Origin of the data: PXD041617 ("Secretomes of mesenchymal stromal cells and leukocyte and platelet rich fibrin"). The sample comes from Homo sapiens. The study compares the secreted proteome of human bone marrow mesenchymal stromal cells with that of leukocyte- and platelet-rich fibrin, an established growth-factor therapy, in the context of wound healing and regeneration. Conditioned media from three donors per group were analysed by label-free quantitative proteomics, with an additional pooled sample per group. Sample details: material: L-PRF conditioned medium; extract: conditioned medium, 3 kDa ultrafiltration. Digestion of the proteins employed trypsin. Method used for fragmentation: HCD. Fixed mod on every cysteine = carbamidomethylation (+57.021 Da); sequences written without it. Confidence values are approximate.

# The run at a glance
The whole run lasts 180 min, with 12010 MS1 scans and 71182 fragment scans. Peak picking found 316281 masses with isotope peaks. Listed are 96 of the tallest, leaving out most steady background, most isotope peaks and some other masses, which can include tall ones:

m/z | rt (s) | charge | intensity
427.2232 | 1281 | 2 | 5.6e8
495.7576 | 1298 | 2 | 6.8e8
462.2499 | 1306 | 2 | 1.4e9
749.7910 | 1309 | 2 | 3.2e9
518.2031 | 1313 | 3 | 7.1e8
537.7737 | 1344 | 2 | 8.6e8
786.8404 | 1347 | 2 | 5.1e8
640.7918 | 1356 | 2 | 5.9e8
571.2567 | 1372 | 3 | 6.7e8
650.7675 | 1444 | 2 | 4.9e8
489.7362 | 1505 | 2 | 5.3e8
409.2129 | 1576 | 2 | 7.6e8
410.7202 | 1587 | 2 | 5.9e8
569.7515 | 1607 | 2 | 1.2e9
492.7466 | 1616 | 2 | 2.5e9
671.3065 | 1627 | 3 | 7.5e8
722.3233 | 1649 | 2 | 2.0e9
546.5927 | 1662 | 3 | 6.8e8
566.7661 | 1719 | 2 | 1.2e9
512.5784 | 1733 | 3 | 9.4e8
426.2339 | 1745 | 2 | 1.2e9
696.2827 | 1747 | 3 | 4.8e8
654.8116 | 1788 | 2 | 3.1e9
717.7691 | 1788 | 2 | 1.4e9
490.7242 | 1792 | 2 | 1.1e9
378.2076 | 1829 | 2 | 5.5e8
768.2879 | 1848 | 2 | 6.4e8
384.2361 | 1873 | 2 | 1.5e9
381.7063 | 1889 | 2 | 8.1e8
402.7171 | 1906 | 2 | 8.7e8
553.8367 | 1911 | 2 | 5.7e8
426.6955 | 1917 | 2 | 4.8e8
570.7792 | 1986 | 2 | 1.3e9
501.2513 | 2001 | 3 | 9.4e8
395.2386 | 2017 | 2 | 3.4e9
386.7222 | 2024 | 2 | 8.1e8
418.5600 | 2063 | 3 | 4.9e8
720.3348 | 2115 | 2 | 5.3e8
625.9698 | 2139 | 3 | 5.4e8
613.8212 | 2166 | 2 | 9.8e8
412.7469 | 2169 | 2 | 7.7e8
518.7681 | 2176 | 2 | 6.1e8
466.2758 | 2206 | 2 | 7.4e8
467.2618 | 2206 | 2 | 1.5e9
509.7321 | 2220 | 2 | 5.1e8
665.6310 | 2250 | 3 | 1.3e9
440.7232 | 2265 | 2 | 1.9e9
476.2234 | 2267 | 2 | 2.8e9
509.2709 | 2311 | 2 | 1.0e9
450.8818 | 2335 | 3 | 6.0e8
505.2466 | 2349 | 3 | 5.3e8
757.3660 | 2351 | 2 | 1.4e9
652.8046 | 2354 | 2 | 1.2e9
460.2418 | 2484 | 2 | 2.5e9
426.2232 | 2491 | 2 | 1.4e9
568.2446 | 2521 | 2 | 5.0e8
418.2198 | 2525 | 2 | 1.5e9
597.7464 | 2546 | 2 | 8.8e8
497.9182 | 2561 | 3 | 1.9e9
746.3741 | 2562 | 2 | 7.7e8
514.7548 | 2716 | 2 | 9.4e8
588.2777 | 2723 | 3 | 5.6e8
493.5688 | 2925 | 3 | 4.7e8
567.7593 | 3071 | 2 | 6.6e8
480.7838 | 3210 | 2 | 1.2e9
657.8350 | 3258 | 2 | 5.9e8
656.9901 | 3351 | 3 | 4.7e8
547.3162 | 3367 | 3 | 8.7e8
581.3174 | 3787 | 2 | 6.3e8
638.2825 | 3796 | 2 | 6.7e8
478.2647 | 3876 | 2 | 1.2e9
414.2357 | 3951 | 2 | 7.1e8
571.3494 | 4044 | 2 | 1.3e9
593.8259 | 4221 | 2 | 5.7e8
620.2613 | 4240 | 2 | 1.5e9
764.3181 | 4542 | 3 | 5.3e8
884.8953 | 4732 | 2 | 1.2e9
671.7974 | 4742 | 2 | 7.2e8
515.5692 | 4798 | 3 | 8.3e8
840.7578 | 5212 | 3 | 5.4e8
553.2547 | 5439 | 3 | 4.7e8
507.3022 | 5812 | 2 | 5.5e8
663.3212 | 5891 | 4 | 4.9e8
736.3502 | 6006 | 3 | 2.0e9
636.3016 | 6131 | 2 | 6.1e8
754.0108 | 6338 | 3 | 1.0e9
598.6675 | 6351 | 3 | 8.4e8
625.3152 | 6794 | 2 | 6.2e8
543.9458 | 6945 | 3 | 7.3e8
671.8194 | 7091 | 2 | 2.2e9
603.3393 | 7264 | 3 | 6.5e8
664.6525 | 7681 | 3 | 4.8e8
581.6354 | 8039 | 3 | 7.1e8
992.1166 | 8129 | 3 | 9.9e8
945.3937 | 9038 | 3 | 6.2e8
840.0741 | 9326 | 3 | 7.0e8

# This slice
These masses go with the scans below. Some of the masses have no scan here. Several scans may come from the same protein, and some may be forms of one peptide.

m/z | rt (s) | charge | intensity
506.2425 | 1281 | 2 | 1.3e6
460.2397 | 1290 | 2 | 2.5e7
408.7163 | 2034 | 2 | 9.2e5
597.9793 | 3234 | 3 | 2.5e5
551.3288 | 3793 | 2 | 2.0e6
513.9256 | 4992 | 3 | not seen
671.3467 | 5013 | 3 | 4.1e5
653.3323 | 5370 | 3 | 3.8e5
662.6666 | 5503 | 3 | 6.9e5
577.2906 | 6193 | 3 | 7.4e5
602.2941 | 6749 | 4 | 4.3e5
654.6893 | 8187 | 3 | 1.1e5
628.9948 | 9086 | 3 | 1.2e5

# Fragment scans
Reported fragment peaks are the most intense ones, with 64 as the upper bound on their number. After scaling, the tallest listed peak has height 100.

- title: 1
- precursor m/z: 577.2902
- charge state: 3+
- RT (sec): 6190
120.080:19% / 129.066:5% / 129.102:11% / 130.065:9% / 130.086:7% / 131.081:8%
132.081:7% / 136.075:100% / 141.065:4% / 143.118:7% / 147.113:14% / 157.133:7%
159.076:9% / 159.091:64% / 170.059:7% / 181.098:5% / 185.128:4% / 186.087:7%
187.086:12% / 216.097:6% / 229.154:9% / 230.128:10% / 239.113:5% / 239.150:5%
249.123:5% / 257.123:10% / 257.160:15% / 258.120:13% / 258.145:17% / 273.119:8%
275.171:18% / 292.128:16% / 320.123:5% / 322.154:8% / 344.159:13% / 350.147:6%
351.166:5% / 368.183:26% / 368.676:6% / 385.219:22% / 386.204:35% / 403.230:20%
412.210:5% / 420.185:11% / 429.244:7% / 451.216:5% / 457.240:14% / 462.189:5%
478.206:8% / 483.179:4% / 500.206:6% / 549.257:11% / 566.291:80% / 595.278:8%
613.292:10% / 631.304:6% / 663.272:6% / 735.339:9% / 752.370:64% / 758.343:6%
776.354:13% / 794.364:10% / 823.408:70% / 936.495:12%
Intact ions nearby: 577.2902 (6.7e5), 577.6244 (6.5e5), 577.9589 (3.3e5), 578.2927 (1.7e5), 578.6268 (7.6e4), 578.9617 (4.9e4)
Peptide call: ASQGISSYLAWYQQK, firm
From: Immunoglobulin kappa variable 1-9 (IGKV1-9, A0A0C4DH69) (or a close relative)
Peak annotations: 147.113 y1 +K, 275.171 y2 +Q, 403.230 y3 +Q, 566.291 y4 +Y, 752.370 y5 +W, 823.408 y6 +A, 412.210 y6(2+), 936.495 y7 +L, 159.076 b2 +AS, 344.159 b4 +QG, 457.240 b5 +I, 631.304 b7 +SS, 794.364 b8 +Y, 129.102 y1-H2O, 130.086 y1-NH3, 257.160 y2-H2O, 258.145 y2-NH3, 385.219 y3-H2O, 386.204 y3-NH3, 735.339 y5-NH3, 141.065 b2-H2O, 613.292 b7-H2O, 776.354 b8-H2O, 131.081 a2, 429.244 a5, 157.133 LA-CO internal, 185.128 LA internal, 186.087 QG internal, 216.097 SQ internal, 257.123 QQ internal, 273.119 SQG internal, 292.128 YQ internal, 322.154 WY-CO internal, 350.147 WY internal, 420.185 YQQ internal, 451.216 ISSY internal, 478.206 WYQ internal, 136.075 imm Y, 159.091 imm W

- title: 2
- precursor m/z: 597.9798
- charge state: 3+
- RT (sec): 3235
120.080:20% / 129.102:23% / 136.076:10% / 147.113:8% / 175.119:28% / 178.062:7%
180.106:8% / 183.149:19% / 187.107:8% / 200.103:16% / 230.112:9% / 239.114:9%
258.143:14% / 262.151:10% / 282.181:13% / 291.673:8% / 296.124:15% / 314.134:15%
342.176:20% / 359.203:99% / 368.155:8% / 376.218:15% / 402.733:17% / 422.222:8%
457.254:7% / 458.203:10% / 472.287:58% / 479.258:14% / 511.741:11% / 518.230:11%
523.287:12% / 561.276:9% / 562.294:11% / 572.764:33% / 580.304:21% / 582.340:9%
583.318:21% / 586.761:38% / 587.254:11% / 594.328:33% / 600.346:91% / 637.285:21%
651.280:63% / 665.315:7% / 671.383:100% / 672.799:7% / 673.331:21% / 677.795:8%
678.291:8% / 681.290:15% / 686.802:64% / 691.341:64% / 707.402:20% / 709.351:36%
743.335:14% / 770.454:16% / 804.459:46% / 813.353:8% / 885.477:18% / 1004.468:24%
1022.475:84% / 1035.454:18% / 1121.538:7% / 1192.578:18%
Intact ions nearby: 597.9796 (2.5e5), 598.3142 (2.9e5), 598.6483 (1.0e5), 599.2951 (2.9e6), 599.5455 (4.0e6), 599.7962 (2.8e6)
Peptide call: ELVHTEPTDVAQLPSR, firm
From: Twinfilin-2 (TWF2, Q6IBS0)
Peak annotations: 175.119 y1 +R, 262.151 y2 +S, 359.203 y3 +P, 180.106 y3(2+), 472.287 y4 +L, 600.346 y5 +Q, 671.383 y6 +A, 770.454 y7 +V, 885.477 y8 +D, 479.258 b4, 580.304 b5 +T, 709.351 b6 +E, 1022.475 b9 +PTD, 511.741 b9(2+), 1121.538 b10 +V, 561.276 b10(2+), 1192.578 b11 +A, 342.176 y3-NH3, 582.340 y5-H2O, 583.318 y5-NH3, 291.673 y5-H2O(2+), 562.294 b5-H2O, 691.341 b6-H2O, 1004.468 b9-H2O, 200.103 AQ internal, 239.114 HT internal, 296.124 PTD-H2O internal, 314.134 PTD internal, 368.155 HTE internal

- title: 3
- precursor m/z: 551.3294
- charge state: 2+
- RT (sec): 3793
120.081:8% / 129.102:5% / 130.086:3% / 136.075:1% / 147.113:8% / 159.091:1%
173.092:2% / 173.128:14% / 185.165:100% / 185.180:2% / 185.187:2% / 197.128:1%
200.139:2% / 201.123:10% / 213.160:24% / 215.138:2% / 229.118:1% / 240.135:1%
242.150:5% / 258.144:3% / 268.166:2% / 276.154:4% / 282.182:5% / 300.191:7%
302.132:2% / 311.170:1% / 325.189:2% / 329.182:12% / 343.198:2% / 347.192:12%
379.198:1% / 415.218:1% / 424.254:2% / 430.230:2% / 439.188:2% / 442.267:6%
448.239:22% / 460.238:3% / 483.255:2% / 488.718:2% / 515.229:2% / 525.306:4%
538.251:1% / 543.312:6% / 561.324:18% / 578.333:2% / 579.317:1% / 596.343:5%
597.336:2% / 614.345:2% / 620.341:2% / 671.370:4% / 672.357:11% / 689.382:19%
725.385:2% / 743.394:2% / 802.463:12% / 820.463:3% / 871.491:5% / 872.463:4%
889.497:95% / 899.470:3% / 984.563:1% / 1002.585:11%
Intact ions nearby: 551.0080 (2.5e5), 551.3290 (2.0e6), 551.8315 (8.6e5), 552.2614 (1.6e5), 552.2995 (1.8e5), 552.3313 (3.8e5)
Peptide call: VISLQLTAEK, firm
From: Peroxiredoxin-6 (PRDX6, P30041)
Peak annotations: 147.113 y1 +K, 276.154 y2 +E, 347.192 y3 +A, 448.239 y4 +T, 561.324 y5 +L, 689.382 y6 +Q, 802.463 y7 +L, 889.497 y8 +S, 1002.585 y9 +I, 213.160 b2 +VI, 300.191 b3 +S, 129.102 y1-H2O, 130.086 y1-NH3, 258.144 y2-H2O, 329.182 y3-H2O, 430.230 y4-H2O, 543.312 y5-H2O, 671.370 y6-H2O, 672.357 y6-NH3, 871.491 y8-H2O, 872.463 y8-NH3, 984.563 y9-H2O, 282.182 b3-H2O, 185.165 a2, 173.092 TA internal, 173.128 IS-CO internal, 197.128 LT-H2O internal, 201.123 IS internal, 215.138 LT internal, 242.150 LQ internal, 302.132 TAE internal, 325.189 QLT-H2O internal, 343.198 QLT internal, 415.218 LTAE internal, 442.267 ISLQ internal

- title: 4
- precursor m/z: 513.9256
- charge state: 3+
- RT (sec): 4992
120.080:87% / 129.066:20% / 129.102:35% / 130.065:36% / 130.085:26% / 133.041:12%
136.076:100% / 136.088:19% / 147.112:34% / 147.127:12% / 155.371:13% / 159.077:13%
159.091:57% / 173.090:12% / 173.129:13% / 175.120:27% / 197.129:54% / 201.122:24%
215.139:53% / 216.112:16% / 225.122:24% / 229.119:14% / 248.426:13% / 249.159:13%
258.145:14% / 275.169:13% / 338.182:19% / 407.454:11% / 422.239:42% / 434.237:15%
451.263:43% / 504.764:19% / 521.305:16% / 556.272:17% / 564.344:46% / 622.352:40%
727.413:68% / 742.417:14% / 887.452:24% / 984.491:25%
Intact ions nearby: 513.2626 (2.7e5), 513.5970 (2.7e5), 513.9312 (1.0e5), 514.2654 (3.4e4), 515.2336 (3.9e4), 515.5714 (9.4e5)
Peptide call: LDAQQPCYLLYR, firm
From: Twinfilin-2 (TWF2, Q6IBS0)
Peak annotations: 175.120 y1 +R, 338.182 y2 +Y, 451.263 y3 +L, 564.344 y4 +L, 727.413 y5 +Y, 887.452 y6 +C, 984.491 y7 +P, 229.119 b2 +LD, 556.272 b5 +AQQ, 434.237 y3-NH3, 201.122 a2, 133.041 imm C(cam), 136.076 imm Y

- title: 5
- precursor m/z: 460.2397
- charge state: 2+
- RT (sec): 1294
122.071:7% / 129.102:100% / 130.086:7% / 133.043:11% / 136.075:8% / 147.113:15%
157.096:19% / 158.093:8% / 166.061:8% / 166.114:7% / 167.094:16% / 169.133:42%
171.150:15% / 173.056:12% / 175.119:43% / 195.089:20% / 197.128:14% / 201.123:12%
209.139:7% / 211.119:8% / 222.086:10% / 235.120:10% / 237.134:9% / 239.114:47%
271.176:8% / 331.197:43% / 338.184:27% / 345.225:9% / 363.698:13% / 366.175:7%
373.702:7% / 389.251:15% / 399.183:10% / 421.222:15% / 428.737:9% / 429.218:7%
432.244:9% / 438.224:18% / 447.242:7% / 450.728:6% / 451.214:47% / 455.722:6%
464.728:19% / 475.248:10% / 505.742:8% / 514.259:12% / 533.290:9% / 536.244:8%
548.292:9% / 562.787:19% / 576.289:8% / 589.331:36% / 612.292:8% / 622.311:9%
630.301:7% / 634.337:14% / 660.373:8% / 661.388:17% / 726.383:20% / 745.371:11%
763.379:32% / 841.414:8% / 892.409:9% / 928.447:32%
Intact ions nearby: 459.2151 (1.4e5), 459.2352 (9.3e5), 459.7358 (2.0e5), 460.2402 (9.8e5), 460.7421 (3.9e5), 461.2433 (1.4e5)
Peptide call: GVETTTPSK, firm
From: Immunoglobulin lambda constant 2 (IGLC2, P0DOY2) (or a close relative)
Peak annotations: 147.113 y1 +K, 331.197 y3 +PS, 432.244 y4 +T, 533.290 y5 +T, 634.337 y6 +T, 763.379 y7 +E, 157.096 b2 +GV, 130.086 y1-NH3, 745.371 y7-H2O, 129.102 a2

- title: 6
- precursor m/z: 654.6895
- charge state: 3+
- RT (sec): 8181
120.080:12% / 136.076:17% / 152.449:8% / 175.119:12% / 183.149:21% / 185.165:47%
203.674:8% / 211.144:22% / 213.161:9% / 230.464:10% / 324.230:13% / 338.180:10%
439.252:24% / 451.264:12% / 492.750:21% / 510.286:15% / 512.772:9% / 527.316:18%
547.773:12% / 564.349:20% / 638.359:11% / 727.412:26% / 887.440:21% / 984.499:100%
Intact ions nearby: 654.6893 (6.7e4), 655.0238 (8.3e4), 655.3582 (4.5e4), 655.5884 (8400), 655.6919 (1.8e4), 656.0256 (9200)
Against scan 4, this peptide measures about 422.29 Da heavier. Shared peaks include scan 4's y1, y2, y3, y4, y5, y6 and y7.
Peptide call: VLPLLDAQQPCYLLYR, firm
From: Twinfilin-2 (TWF2, Q6IBS0)
Peak annotations: 175.119 y1 +R, 338.180 y2 +Y, 451.264 y3 +L, 564.349 y4 +L, 727.412 y5 +Y, 887.440 y6 +C, 984.499 y7 +P, 492.750 y7(2+), 213.161 b2 +VL, 185.165 a2, 183.149 LP-CO internal, 211.144 LP internal, 324.230 LPL internal, 439.252 PLLD internal, 136.076 imm Y

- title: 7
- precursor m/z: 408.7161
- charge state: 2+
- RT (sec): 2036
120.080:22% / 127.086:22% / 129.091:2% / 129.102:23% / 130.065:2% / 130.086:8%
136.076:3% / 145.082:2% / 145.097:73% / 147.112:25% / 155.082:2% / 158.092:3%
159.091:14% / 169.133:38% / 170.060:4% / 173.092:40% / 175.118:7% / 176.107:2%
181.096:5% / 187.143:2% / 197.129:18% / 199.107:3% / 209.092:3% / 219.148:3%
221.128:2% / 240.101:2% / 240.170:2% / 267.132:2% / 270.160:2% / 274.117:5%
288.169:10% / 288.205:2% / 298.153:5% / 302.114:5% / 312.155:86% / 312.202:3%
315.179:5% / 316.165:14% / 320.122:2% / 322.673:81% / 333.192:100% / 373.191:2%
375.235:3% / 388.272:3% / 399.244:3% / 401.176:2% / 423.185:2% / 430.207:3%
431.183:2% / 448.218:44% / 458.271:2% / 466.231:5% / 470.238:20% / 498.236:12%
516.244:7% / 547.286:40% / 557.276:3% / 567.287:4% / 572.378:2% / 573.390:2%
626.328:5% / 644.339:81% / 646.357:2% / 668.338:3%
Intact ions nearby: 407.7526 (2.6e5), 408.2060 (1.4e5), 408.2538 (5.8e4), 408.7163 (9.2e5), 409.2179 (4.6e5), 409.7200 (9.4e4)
Peptide call: ATPVDWK, firm
From: Peroxiredoxin-6 (PRDX6, P30041)
Peak annotations: 147.112 y1 +K, 333.192 y2 +W, 448.218 y3 +D, 547.286 y4 +V, 644.339 y5 +P, 322.673 y5(2+), 173.092 b2 +AT, 129.102 y1-H2O, 130.086 y1-NH3, 315.179 y2-H2O, 316.165 y2-NH3, 430.207 y3-H2O, 626.328 y5-H2O, 155.082 b2-H2O, 466.231 b5-H2O, 145.097 a2, 169.133 PV-CO internal, 181.096 TP-H2O internal, 197.129 PV internal, 199.107 TP internal, 274.117 DW-CO internal, 302.114 DW internal, 312.155 PVD internal, 498.236 PVDW internal, 159.091 imm W

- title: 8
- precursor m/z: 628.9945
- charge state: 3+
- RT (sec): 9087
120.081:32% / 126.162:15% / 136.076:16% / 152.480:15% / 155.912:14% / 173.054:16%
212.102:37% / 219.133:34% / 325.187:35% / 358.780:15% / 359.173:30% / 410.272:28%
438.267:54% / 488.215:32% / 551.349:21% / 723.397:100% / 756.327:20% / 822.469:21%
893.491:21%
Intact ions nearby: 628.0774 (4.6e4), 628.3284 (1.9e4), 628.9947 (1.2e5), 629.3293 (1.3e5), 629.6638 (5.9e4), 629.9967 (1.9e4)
Peptide call: PGGLLLGDVAPNFEANTTV, good
From: Peroxiredoxin-6 (PRDX6, P30041)
Peak annotations: 219.133 y2 +TV, 212.102 b3 +PGG, 325.187 b4 +L, 438.267 b5 +L, 551.349 b6 +L, 723.397 b8 +GD, 822.469 b9 +V, 410.272 a5, 173.054 GD internal, 488.215 PNFE internal, 120.081 imm F

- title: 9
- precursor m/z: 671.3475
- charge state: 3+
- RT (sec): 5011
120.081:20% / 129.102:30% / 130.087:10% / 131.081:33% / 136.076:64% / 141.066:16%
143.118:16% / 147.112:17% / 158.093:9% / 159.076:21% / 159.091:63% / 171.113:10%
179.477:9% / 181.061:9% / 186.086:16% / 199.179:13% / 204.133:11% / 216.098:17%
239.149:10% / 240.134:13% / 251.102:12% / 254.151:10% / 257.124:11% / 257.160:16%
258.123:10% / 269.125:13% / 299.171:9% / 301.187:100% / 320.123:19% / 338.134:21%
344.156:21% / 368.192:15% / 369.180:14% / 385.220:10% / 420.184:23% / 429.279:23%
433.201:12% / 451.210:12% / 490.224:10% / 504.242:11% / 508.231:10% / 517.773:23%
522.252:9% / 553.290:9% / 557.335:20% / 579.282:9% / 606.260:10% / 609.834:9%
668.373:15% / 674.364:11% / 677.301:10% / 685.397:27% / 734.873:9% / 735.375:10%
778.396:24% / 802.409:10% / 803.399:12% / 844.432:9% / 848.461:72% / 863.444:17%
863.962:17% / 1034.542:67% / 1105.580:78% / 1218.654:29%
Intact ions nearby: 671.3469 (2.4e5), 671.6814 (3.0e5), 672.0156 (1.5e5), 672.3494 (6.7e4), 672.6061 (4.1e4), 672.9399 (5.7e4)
Compared with scan 1, the neutral mass is about 282.17 Da heavier. The peaks in common include scan 1's b2, b4 and y1. Moved by the same mass: that scan's y2 to 557.335 (y5 here), y3 to 685.397 (y6 here), y4 to 848.461 (y7 here), y5 to 1034.542 (y8 here), y6 to 1105.580 (y9 here).
Peptide call: ASQGISSYLAWYQQKPGK, firm
From: Immunoglobulin kappa variable 1-9 (IGKV1-9, A0A0C4DH69) (or a close relative)
Peak annotations: 147.112 y1 +K, 204.133 y2 +G, 301.187 y3 +P, 429.279 y4 +K, 557.335 y5 +Q, 685.397 y6 +Q, 848.461 y7 +Y, 1034.542 y8 +W, 517.773 y8(2+), 1105.580 y9 +A, 553.290 y9(2+), 1218.654 y10 +L, 609.834 y10(2+), 734.873 y12(2+) +SY, 778.396 y13(2+) +S, 863.444 y15(2+) +GI, 159.076 b2 +AS, 344.156 b4 +QG, 129.102 y1-H2O, 130.087 y1-NH3, 668.373 y6-NH3, 141.066 b2-H2O, 269.125 b3-H2O, 131.081 a2, 143.118 GI-CO internal, 158.093 QG-CO internal, 171.113 GI internal, 186.086 QG internal, 216.098 SQ internal, 251.102 SY internal, 257.124 QQ internal, 257.160 QK internal, 258.123 AW internal, 299.171 QGI internal, 320.123 SSY-H2O internal, 338.134 SSY internal, 385.220 QQK internal, 420.184 YQQ internal, 606.260 WYQQ internal, 136.076 imm Y, 159.091 imm W, 735.375 y12(2+)+i

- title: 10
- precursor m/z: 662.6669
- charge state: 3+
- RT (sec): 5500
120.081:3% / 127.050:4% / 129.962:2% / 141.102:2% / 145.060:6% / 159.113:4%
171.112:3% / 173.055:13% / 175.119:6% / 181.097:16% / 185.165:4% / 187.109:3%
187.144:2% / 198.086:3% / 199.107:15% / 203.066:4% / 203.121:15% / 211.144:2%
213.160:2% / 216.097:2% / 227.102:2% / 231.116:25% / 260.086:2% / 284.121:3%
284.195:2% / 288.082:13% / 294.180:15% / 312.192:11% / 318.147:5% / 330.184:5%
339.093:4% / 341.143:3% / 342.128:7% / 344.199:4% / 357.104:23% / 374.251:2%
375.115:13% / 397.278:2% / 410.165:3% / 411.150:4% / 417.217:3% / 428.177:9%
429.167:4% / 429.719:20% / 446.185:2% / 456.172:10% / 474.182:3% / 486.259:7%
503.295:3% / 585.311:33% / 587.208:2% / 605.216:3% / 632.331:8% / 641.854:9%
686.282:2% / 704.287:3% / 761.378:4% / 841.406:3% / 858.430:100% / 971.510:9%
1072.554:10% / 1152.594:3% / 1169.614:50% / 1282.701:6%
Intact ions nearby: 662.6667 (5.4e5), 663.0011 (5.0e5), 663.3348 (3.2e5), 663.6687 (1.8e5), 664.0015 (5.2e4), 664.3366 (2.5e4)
Peptide call: DGDSVMVLPTIPEEEAK(+27.99)K, fair; DGDSVMVLPTIPEEEAKK(+27.99), speculative
Same sequence; the site is what is uncertain.
From: Peroxiredoxin-6 (PRDX6, P30041)
Peak annotations under the best match: 503.295 y4, 632.331 y5 +E, 761.378 y6 +E, 858.430 y7 +P, 429.719 y7(2+), 971.510 y8 +I, 486.259 y8(2+), 1072.554 y9 +T, 1169.614 y10 +P, 585.311 y10(2+), 1282.701 y11 +L, 641.854 y11(2+), 173.055 b2 +DG, 288.082 b3 +D, 375.115 b4 +S, 474.182 b5 +V, 605.216 b6 +M, 704.287 b7 +V, 841.406 y7-NH3, 1152.594 y10-NH3, 357.104 b4-H2O, 456.172 b5-H2O, 587.208 b6-H2O, 686.282 b7-H2O, 145.060 a2, 260.086 a3, 159.113 SV-CO internal, 171.112 PT-CO internal, 181.097 PT-H2O internal, 185.165 VL-CO internal, 187.109 SV internal, 199.107 PT internal, 203.066 DS internal, 203.121 VM-CO internal, 211.144 LP internal, 213.160 VL internal, 227.102 PE internal, 231.116 VM internal, 312.192 LPT internal, 330.184 VMV internal, 417.217 SVMV internal

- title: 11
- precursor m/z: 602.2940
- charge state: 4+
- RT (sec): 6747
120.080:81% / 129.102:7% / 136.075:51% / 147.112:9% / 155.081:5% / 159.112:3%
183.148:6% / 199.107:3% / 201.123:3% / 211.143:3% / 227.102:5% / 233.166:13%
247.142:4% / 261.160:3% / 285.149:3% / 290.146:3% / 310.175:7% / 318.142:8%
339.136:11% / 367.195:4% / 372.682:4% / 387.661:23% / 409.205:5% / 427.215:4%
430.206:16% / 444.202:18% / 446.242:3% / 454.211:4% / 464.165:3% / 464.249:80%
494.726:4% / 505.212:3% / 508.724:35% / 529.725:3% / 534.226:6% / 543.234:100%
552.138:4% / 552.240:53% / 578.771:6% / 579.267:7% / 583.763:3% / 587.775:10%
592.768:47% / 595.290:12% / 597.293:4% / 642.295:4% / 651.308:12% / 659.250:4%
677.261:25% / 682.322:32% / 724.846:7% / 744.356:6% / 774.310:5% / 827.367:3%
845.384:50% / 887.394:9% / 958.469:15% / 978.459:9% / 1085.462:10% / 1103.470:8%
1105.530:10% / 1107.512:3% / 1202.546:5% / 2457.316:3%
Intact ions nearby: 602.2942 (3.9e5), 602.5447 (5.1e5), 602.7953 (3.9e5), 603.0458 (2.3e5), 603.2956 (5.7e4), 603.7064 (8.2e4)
Peptide call: HTHEGDPLESVVFIYSMPGYK, firm
From: Twinfilin-2 (TWF2, Q6IBS0)
Peak annotations: 147.112 y1 +K, 310.175 y2 +Y, 367.195 y3 +G, 464.249 y4 +P, 595.290 y5 +M, 682.322 y6 +S, 845.384 y7 +Y, 958.469 y8 +I, 1105.530 y9 +F, 505.212 b4, 677.261 b6 +GD, 339.136 b6(2+), 774.310 b7 +P, 387.661 b7(2+), 887.394 b8 +L, 444.202 b8(2+), 508.724 b9(2+) +E, 1103.470 b10 +S, 552.240 b10(2+), 1202.546 b11 +V, 651.308 b12(2+) +V, 724.846 b13(2+) +F, 129.102 y1-H2O, 446.242 y4-H2O, 827.367 y7-H2O, 659.250 b6-H2O, 1085.462 b10-H2O, 543.234 b10-H2O(2+), 592.768 b11-H2O(2+), 155.081 PG internal, 183.148 PL-CO internal, 211.143 PL internal, 233.166 FI-CO internal, 247.142 VF internal, 261.160 FI internal, 318.142 PGY internal, 427.215 PLES internal, 120.080 imm F, 136.075 imm Y

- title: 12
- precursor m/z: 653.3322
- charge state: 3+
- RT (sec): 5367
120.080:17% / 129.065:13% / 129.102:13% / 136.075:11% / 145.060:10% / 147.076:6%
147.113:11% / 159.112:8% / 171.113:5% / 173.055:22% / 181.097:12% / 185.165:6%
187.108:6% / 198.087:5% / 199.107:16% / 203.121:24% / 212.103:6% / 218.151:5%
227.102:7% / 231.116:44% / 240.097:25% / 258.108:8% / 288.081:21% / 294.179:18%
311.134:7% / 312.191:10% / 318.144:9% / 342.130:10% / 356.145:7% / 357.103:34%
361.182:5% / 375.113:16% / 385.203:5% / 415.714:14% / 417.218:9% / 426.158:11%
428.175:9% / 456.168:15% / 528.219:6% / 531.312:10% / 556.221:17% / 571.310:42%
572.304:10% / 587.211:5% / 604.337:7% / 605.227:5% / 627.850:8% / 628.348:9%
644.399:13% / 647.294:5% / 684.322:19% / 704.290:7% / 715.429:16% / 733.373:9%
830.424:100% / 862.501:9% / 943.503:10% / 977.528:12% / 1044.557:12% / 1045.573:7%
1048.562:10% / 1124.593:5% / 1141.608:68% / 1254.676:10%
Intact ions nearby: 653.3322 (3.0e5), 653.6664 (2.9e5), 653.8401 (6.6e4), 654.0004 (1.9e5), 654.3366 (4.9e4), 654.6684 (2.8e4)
Peptide call: DGDSVMVLPTIPEEEAKK, firm
From: Peroxiredoxin-6 (PRDX6, P30041)
Peak annotations: 147.113 y1 +K, 604.337 y5, 733.373 y6 +E, 830.424 y7 +P, 415.714 y7(2+), 943.503 y8 +I, 1044.557 y9 +T, 1141.608 y10 +P, 571.310 y10(2+), 1254.676 y11 +L, 627.850 y11(2+), 173.055 b2 +DG, 288.081 b3 +D, 375.113 b4 +S, 605.227 b6 +VM, 704.290 b7 +V, 129.102 y1-H2O, 1124.593 y10-NH3, 357.103 b4-H2O, 456.168 b5-H2O, 587.211 b6-H2O, 145.060 a2, 159.112 SV-CO internal, 171.113 PT-CO internal, 181.097 PT-H2O internal, 187.108 SV internal, 199.107 PT internal, 203.121 VM-CO internal, 227.102 PE internal, 231.116 VM internal, 294.179 LPT-H2O internal, 312.191 LPT internal, 356.145 PEE internal, 417.218 SVMV internal, 556.221 PEEEA internal, 684.322 PEEEAK internal, 628.348 y11(2+)+i
Probably co-isolated: EQADFALEALAK, charge 2, m/z 653.34; its peaks: 218.151 y2, 258.108 b2, 531.312 y5, 644.399 y6, 715.429 y7, 862.501 y8, 977.528 y9, 1048.562 y10

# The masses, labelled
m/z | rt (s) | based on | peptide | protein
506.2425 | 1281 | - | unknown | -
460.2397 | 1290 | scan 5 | GVETTTPSK | IGLC2 (or a close relative)
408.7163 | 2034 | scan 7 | ATPVDWK | PRDX6
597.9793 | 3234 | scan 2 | ELVHTEPTDVAQLPSR | TWF2
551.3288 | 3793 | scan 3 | VISLQLTAEK | PRDX6
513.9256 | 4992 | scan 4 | LDAQQPCYLLYR | TWF2
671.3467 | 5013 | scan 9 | ASQGISSYLAWYQQKPGK | IGKV1-9 (or a close relative)
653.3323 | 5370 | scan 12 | DGDSVMVLPTIPEEEAKK | PRDX6
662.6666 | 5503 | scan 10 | DGDSVMVLPTIPEEEAK(+27.99)K (site uncertain) | PRDX6
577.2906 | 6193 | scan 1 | ASQGISSYLAWYQQK | IGKV1-9 (or a close relative)
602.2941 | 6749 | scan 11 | HTHEGDPLESVVFIYSMPGYK | TWF2
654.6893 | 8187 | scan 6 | VLPLLDAQQPCYLLYR | TWF2
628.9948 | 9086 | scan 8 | PGGLLLGDVAPNFEANTTV | PRDX6

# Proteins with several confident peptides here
- Scans 1 and 9: 2 peptides of Immunoglobulin kappa variable 1-9 (IGKV1-9, A0A0C4DH69). These scans cover residues 47-64 of its 117 residues. Each could also come from a close relative.
- Scans 2, 4, 6 and 11: 4 peptides of Twinfilin-2 (TWF2, Q6IBS0). These scans cover residues 57-72, 213-228 and 243-263 of its 349 residues.
- Scans 3, 7, 8, 10 and 12: 4 peptides of Peroxiredoxin-6 (PRDX6, P30041). These scans cover residues 2-20, 164-173 and 176-200 of its 224 residues.